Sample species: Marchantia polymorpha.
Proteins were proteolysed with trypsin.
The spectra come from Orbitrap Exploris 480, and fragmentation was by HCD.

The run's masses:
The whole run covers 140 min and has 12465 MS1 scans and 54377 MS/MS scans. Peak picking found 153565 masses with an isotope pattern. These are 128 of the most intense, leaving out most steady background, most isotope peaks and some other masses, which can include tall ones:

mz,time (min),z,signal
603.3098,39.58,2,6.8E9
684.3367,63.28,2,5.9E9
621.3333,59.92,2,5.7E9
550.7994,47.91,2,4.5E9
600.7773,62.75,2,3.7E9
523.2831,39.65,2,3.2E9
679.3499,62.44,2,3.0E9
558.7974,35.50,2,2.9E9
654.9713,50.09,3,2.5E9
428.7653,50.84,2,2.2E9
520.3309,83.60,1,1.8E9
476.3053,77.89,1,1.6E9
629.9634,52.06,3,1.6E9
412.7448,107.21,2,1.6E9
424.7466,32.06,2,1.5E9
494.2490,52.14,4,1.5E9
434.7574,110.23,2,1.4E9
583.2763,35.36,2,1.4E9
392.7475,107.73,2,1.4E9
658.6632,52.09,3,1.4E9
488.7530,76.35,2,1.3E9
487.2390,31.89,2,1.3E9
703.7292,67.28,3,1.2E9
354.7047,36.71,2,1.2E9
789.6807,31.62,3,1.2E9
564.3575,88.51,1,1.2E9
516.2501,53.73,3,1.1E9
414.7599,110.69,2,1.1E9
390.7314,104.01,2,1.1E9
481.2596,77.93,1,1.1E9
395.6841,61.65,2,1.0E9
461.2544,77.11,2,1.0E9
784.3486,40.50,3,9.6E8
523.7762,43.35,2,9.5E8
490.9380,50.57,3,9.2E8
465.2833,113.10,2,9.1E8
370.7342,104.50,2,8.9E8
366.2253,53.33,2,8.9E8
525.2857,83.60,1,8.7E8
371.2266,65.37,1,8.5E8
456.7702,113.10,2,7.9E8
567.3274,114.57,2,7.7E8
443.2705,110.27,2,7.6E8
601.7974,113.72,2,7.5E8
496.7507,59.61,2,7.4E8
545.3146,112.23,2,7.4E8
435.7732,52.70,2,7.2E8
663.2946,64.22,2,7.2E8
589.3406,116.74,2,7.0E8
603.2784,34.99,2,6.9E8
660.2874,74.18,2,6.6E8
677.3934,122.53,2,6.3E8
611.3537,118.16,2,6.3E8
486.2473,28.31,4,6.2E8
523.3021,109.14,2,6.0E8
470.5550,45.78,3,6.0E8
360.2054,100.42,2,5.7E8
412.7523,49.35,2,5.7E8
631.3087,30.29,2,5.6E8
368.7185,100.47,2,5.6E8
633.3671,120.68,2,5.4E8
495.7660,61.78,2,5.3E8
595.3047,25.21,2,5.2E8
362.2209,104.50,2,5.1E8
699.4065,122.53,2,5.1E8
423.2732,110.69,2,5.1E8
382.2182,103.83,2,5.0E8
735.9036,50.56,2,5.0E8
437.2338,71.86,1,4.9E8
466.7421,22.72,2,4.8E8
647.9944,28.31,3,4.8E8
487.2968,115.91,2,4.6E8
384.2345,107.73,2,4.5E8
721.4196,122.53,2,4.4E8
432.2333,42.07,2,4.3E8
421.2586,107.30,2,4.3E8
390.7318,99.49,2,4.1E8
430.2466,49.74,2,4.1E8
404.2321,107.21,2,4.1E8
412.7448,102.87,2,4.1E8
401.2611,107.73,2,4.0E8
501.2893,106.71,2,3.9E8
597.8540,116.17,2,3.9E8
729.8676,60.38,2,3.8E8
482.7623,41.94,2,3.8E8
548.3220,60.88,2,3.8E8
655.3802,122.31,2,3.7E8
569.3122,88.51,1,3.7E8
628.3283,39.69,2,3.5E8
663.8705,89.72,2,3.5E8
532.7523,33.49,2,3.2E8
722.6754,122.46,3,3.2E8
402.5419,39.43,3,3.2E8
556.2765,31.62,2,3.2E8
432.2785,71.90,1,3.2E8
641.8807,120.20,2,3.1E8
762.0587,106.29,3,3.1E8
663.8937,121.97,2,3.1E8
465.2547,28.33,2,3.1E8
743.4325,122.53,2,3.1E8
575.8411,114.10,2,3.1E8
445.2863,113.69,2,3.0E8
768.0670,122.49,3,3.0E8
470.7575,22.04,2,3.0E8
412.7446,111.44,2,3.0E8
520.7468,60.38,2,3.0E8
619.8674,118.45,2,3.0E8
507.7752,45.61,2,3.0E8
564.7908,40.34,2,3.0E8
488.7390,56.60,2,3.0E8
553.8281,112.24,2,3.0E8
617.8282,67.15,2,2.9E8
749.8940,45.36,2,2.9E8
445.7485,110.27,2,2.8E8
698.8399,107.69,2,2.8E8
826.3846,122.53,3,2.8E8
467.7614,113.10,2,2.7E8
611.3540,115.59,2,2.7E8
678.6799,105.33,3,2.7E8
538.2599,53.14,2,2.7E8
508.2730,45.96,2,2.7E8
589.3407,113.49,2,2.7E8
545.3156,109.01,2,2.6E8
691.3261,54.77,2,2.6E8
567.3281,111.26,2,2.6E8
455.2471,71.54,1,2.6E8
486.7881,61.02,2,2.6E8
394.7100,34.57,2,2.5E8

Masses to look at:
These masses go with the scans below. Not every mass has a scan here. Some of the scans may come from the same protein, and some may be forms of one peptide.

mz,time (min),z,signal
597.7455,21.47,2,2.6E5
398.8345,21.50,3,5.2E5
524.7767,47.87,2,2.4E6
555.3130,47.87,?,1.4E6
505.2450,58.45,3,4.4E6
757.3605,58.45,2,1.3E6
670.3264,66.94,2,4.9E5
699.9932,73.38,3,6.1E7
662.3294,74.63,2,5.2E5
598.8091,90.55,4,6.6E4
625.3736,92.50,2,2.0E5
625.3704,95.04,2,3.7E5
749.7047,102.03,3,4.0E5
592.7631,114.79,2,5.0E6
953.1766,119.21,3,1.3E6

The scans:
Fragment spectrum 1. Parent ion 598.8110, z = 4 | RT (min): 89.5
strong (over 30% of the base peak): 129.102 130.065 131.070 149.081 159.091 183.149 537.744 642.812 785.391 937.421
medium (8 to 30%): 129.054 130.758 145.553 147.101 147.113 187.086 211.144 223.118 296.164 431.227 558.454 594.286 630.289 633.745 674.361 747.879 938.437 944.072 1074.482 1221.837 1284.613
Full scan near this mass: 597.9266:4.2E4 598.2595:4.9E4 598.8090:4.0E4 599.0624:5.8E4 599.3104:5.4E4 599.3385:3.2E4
Candidate peptides:
  KQSSPAWLPLPLHGGNSESTASK - 90%
Fragment ions: y1-H2O 129.102, y1 147.113, imm W 159.091, internal LP-CO 183.149, internal LP 211.144, b4 431.227, y11²⁺ 537.744, y12²⁺ 594.286, y13²⁺ 642.812, y15²⁺ 747.879, b7 785.391, y10 937.421, y11 1074.482, y13 1284.613

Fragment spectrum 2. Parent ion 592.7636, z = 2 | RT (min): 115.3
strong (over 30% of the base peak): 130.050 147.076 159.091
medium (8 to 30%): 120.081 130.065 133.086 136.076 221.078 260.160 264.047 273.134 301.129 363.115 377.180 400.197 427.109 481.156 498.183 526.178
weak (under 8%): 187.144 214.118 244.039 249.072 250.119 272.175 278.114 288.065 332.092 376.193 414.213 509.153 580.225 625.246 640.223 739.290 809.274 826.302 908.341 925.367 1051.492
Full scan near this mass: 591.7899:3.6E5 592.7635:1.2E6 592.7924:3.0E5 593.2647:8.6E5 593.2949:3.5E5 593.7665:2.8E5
Candidate peptides: none found

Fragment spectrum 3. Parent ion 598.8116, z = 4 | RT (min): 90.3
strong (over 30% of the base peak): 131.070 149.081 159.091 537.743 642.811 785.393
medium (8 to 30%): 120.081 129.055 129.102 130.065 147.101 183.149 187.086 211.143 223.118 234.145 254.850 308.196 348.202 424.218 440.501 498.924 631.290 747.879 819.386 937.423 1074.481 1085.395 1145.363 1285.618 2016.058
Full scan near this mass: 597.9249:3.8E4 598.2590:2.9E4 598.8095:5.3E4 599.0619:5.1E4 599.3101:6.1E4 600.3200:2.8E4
Same precursor as scan 1. Recurring here: scan 1's b7, y10, y11, y11²⁺, y13²⁺ and y15²⁺.
Candidate peptides:
  KQSSPAWLPLPLHGGNSESTASK - 90%
Fragment ions: b2-H2O²⁺ 120.081, y1-H2O 129.102, imm W 159.091, internal LP-CO 183.149, internal LP 211.143, y2 234.145, internal PLP 308.196, internal PLH 348.202, y15³⁺ 498.924, y11²⁺ 537.743, y13²⁺ 642.811, y15²⁺ 747.879, b7 785.393, y10 937.423, y11 1074.481

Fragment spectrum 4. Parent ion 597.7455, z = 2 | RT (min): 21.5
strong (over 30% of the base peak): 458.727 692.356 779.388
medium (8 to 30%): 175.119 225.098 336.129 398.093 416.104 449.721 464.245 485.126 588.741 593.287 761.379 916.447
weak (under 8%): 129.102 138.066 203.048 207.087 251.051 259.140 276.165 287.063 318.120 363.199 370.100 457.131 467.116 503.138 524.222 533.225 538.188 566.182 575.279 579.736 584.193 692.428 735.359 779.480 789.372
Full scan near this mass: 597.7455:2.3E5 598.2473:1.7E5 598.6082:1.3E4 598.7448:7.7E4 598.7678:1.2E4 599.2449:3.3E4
Candidate peptides:
  EC[Methylthio]HSVETSTR - 99%
Fragment ions: y1 175.119, internal HS-H2O 207.087, internal HS 225.098, a2 251.051, y2-NH3 259.140, y2 276.165, internal C[Methylthio]H 287.063, y3 363.199, b3-H2O 398.093, b3 416.104, y8-H2O²⁺ 449.721, y8²⁺ 458.727, y4 464.245, b4-H2O 485.126, b4 503.138, y9-H2O²⁺ 524.222, y9²⁺ 533.225, y5-H2O 575.279, b5-H2O 584.193, p-H2O²⁺ 588.741, y5 593.287, y6 692.356, y7-H2O 761.379, y7 779.388, y8 916.447

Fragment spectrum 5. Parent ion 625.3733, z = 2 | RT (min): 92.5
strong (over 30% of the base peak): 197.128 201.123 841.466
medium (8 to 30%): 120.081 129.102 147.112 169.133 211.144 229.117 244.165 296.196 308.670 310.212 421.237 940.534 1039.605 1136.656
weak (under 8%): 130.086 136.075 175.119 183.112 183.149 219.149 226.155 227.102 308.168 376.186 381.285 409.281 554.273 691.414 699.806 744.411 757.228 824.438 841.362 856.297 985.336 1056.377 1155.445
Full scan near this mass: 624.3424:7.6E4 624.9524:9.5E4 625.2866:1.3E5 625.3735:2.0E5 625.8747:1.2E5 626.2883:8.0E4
Candidate peptides:
  IPVVPGNVWIR - 99%
Fragment ions: internal PV-CO 169.133, y1 175.119, a2 183.149, internal PV 197.128, b2 211.144, internal PVV 296.196, b3 310.212, a4 381.285, b4 409.281, y7²⁺ 421.237, internal PGNVW 554.273, y6 744.411, y7-NH3 824.438, y7 841.466, y8 940.534, y9 1039.605, y10 1136.656

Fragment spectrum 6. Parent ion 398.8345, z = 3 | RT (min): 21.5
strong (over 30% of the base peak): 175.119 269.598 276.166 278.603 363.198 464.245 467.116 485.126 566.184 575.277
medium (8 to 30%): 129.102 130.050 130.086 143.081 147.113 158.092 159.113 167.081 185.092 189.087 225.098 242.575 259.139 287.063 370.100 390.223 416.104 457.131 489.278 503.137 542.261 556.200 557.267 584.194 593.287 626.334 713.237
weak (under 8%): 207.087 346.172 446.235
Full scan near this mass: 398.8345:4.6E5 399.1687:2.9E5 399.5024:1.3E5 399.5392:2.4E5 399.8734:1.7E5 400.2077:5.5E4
Same neutral mass as scan 4, at another charge and at about the same time. Shared peaks include scan 4's b3, b4, y1, y2, y3, y4 and y5.
Candidate peptides:
  EC[Methylthio]HSVETSTR - 99%
Fragment ions: y1-NH3 158.092, y1 175.119, internal TS 189.087, internal HS-H2O 207.087, internal HS 225.098, y2-NH3 259.139, y2 276.166, internal C[Methylthio]H 287.063, y3-NH3 346.172, y3 363.198, b3 416.104, y4-H2O 446.235, y4 464.245, b4-H2O 485.126, b4 503.137, y5-H2O 575.277, b5-H2O 584.194, y5 593.287, b6-H2O 713.237

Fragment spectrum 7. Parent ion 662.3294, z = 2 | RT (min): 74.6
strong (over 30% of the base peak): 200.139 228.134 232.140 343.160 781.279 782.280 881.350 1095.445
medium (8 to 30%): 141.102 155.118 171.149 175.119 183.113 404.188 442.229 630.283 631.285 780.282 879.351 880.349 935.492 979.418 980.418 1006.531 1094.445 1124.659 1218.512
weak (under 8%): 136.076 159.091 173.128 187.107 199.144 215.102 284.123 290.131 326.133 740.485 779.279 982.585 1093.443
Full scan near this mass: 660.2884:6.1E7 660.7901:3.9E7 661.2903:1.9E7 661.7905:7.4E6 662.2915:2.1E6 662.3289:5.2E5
Candidate peptides:
  WMAPASVYATAR - 90%
Fragment ions: imm Y 136.076, imm W 159.091, y1 175.119, a2 290.131, y9 935.492, y10 1006.531

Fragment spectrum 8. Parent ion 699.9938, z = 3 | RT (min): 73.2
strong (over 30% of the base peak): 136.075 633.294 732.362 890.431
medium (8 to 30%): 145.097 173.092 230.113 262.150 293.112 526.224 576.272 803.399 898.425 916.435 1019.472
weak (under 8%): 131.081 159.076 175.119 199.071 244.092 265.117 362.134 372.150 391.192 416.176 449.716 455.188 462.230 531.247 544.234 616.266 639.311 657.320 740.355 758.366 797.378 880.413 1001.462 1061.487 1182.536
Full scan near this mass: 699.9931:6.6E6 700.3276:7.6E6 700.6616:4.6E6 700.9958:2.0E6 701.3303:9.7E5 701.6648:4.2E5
Candidate peptides: unidentified

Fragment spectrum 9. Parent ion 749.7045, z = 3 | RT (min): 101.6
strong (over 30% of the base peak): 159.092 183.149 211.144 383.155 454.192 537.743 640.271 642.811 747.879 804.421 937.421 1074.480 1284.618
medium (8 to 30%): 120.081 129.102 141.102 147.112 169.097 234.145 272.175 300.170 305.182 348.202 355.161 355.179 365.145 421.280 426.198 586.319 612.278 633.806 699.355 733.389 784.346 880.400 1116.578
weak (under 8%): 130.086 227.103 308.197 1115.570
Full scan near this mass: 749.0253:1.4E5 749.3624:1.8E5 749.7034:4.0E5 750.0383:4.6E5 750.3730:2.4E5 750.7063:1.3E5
Compared with scan 1, the neutral mass is about 145.12 Da lighter. Shared peaks include scan 1's y1, y10, y11, y11²⁺, y13, y13²⁺ and y15²⁺. Moved by the same mass: that scan's b7 to 640.271 (b6 here).
Candidate peptides:
  [Gln->pyro-Glu]-QSSPAWLPLPLHGGNSESTASK - 99%
Fragment ions: y1-H2O 129.102, y1-NH3 130.086, internal PA-CO 141.102, y1 147.112, imm W 159.092, internal PA 169.097, internal LP-CO 183.149, internal LP 211.144, y2 234.145, internal WL-CO 272.175, internal WL 300.170, y3 305.182, internal PLP 308.197, internal PLH 348.202, a4 355.161, internal PAW 355.179, b4-H2O 365.145, b4 383.155, internal LPLP 421.280, a5 426.198, b5 454.192, y11²⁺ 537.743, a6 612.278, y13-H2O²⁺ 633.806, b6 640.271, y13²⁺ 642.811, y14²⁺ 699.355, y15²⁺ 747.879, y16²⁺ 804.421, y9 880.400, y10 937.421, y11 1074.480, y13 1284.618

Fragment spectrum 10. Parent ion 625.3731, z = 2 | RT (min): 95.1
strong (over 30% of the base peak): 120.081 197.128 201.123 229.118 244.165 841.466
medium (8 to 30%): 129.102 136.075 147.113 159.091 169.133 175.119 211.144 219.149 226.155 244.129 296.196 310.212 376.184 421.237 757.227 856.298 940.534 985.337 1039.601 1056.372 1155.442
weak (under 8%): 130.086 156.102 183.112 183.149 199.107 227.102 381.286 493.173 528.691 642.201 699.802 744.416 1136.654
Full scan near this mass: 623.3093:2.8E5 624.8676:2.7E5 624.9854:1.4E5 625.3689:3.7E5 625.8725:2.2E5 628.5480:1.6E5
Same precursor as scan 5, but 3 min later. The peaks in common include scan 5's b3, y1, y6, y7, y7²⁺, y8, y9 and y10.
Candidate peptides:
  IPVVPGNVWIR - 99%
Fragment ions: imm W 159.091, y1 175.119, a2 183.149, b2 211.144, internal PVV 296.196, b3 310.212, y7²⁺ 421.237, y6 744.416, y7 841.466, y8 940.534, y9 1039.601, y10 1136.654

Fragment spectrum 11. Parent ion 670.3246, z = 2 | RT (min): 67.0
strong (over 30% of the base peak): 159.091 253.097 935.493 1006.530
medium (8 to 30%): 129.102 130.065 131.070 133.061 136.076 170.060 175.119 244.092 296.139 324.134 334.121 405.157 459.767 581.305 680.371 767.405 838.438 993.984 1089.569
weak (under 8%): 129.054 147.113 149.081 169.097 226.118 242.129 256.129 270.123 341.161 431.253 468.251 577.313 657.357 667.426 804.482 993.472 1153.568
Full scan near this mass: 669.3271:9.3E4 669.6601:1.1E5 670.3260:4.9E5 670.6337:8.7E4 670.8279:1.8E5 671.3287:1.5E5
Relative to scan 7, this peptide measures about 15.99 Da heavier. Recurring here: that scan's y1, y9 and y10.
Candidate peptides:
  WM[Oxidation]APASVYATAR - 99%
Fragment ions: imm Y 136.076, imm W 159.091, internal AP 169.097, y1 175.119, internal PAS 256.129, b2-CH4SO 270.123, b2 334.121, b3-CH4SO 341.161, b3 405.157, y9²⁺ 468.251, y5 581.305, y6 680.371, y7 767.405, y8 838.438, y9 935.493, y10 1006.530, y11-CH4SO 1089.569, y11 1153.568

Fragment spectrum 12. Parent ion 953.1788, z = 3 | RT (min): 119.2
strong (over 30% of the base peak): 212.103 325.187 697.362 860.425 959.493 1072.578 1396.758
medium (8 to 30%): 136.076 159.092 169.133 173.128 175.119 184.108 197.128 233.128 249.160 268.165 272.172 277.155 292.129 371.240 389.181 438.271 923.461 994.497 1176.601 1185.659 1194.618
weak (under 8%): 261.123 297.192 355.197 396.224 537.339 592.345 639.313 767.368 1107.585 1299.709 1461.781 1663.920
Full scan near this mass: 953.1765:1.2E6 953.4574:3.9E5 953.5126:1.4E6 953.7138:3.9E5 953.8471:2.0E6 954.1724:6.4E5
Candidate peptides:
  YLYGAAQGVALSPVAPNLIVYPNDVPR - 99%
Fragment ions: imm Y 136.076, internal PV-CO 169.133, y1 175.119, internal PN-CO 184.108, internal PV 197.128, internal PN 212.103, internal YP-CO 233.128, a2 249.160, internal YP 261.123, internal PVA 268.165, y2 272.172, b2 277.155, internal YGA 292.129, internal PNL 325.187, internal SPVA 355.197, y3 371.240, internal APNL 396.224, internal PNLI 438.271, internal PNLIV 537.339, internal PVAPNL 592.345, b6 639.313, y6 697.362, b7 767.368, y7 860.425, b9 923.461, y8 959.493, b10 994.497, y9 1072.578, b11 1107.585, b12-H2O 1176.601, y10 1185.659, b12 1194.618, y11 1299.709, y12 1396.758, b15 1461.781, y15 1663.920

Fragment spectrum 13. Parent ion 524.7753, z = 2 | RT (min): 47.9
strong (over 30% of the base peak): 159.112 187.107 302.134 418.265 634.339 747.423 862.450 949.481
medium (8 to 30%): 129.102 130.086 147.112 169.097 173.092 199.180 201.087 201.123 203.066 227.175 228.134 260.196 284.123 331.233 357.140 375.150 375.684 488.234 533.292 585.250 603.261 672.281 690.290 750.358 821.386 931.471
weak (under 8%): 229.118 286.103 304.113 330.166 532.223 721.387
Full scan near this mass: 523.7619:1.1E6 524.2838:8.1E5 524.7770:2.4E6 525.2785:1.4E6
Candidate peptides:
  VSDITDSALK - 90%
Fragment ions: y1-H2O 129.102, y1-NH3 130.086, y1 147.112, a2 159.112, b2-H2O 169.097, b2 187.107, internal DI-CO 201.123, internal SD 203.066, internal DI 229.118, y2 260.196, b3-H2O 284.123, internal TDS-H2O 286.103, b3 302.134, internal TDS 304.113, internal DIT 330.166, y3 331.233, internal TDSA 375.150, y4 418.265, y5 533.292, y6 634.339, y7 747.423, y8 862.450, y9-H2O 931.471, y9 949.481

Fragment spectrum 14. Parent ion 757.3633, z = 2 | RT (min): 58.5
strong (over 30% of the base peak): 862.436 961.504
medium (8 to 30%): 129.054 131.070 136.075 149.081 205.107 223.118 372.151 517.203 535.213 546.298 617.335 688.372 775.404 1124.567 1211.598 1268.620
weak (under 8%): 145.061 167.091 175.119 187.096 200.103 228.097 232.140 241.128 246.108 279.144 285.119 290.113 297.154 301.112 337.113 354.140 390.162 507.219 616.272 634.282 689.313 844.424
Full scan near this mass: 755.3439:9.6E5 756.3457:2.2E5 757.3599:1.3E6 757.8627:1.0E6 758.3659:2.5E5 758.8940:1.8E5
Candidate peptides:
  SGTGSYVSSAASNLGR - 99%
Fragment ions: imm Y 136.075, b2 145.061, y1 175.119, b3-H2O 228.097, y2 232.140, b3 246.108, b4-H2O 285.119, b5-H2O 372.151, b5 390.162, b6-H2O 535.213, y5 546.298, y6 617.335, b7-H2O 634.282, y7 688.372, y8 775.404, y9-H2O 844.424, y9 862.436, y10 961.504, y11 1124.567, y12 1211.598, y13 1268.620

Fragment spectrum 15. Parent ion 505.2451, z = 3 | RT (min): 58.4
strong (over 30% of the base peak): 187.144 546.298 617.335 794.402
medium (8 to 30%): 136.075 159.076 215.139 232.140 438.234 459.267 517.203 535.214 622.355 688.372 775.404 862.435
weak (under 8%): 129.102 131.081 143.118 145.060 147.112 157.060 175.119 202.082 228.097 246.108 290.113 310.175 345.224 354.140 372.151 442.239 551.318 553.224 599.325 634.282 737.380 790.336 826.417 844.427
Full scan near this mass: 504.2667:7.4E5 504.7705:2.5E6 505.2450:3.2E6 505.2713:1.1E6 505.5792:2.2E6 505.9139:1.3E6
The same neutral mass as scan 14, at another charge and at about the same time. Shared peaks include scan 14's b3, y1, y2, y5, y6, y7, y8 and y9.
Candidate peptides:
  SGTGSYVSSAASNLGR - 99%
Fragment ions: internal GT-CO 131.081, imm Y 136.075, b2 145.060, internal GT 159.076, y1 175.119, internal SN 202.082, b3-H2O 228.097, y2 232.140, b3 246.108, y3 345.224, b5-H2O 372.151, y4-NH3 442.239, y4 459.267, b6-H2O 535.214, y5 546.298, b6 553.224, y6-H2O 599.325, y6 617.335, b7-H2O 634.282, y7 688.372, y8 775.404, y9-H2O 844.427, y9 862.435

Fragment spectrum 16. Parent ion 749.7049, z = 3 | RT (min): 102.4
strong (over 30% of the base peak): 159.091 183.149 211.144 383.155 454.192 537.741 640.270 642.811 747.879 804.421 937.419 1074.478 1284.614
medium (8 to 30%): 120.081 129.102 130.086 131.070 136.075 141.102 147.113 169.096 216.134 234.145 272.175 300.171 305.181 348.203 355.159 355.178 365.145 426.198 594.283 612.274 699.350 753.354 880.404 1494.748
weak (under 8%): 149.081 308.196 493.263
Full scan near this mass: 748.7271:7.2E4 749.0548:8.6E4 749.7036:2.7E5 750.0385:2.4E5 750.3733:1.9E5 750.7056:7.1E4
Same precursor as scan 9. Shared peaks include that scan's y10, y11, y11²⁺, y13, y13²⁺, y14²⁺, y15²⁺ and y16²⁺.
Candidate peptides:
  [Gln->pyro-Glu]-QSSPAWLPLPLHGGNSESTASK - 99%
Fragment ions: y1-H2O 129.102, y1-NH3 130.086, internal PA-CO 141.102, y1 147.113, imm W 159.091, internal PA 169.096, internal LP-CO 183.149, internal LP 211.144, y2-H2O 216.134, y2 234.145, internal WL-CO 272.175, internal WL 300.171, y3 305.181, internal PLP 308.196, internal PLH 348.203, a4 355.159, internal PAW 355.178, b4-H2O 365.145, b4 383.155, a5 426.198, b5 454.192, y5 493.263, y11²⁺ 537.741, y12²⁺ 594.283, a6 612.274, b6 640.270, y13²⁺ 642.811, y14²⁺ 699.350, y15²⁺ 747.879, b7 753.354, y16²⁺ 804.421, y9 880.404, y10 937.419, y11 1074.478, y13 1284.614, y15 1494.748

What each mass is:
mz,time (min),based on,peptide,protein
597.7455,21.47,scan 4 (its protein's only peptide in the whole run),EC[Methylthio]HSVETSTR,Uncharacterized protein (A0AAF6B0F5) (rests on one peptide)
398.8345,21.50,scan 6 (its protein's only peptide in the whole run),EC[Methylthio]HSVETSTR,Uncharacterized protein (A0AAF6B0F5) (rests on one peptide)
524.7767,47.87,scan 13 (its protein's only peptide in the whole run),VSDITDSALK,phosphoenolpyruvate carboxykinase (ATP) (A0A176W4S7) (rests on one peptide)
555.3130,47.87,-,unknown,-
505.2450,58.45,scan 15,SGTGSYVSSAASNLGR,Protein kinase domain-containing protein (A0A176VEG7)
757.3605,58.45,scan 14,SGTGSYVSSAASNLGR,Protein kinase domain-containing protein (A0A176VEG7)
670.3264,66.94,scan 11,WM[Oxidation]APASVYATAR,Protein kinase domain-containing protein (A0A176VEG7)
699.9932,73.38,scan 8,unknown,-
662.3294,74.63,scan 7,WMAPASVYATAR,Protein kinase domain-containing protein (A0A176VEG7)
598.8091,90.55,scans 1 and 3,KQSSPAWLPLPLHGGNSESTASK,Protein kinase domain-containing protein (A0A176VEG7)
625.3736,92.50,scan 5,IPVVPGNVWIR,Protein kinase domain-containing protein (A0A176VEG7)
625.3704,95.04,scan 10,IPVVPGNVWIR,Protein kinase domain-containing protein (A0A176VEG7)
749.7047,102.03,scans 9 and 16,[Gln->pyro-Glu]-QSSPAWLPLPLHGGNSESTASK,Protein kinase domain-containing protein (A0A176VEG7)
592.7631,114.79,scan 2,unknown,-
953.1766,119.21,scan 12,YLYGAAQGVALSPVAPNLIVYPNDVPR,Protein kinase domain-containing protein (A0A176VEG7)

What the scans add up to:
- Scans 1, 3, 5, 7, 9, 10, 11, 12, 14, 15 and 16: 6 peptides of Protein kinase domain-containing protein (AXG93_406s1640, A0A176VEG7). These scans cover residues 137-147, 279-317, 494-516 and 525-540 of its 958 residues.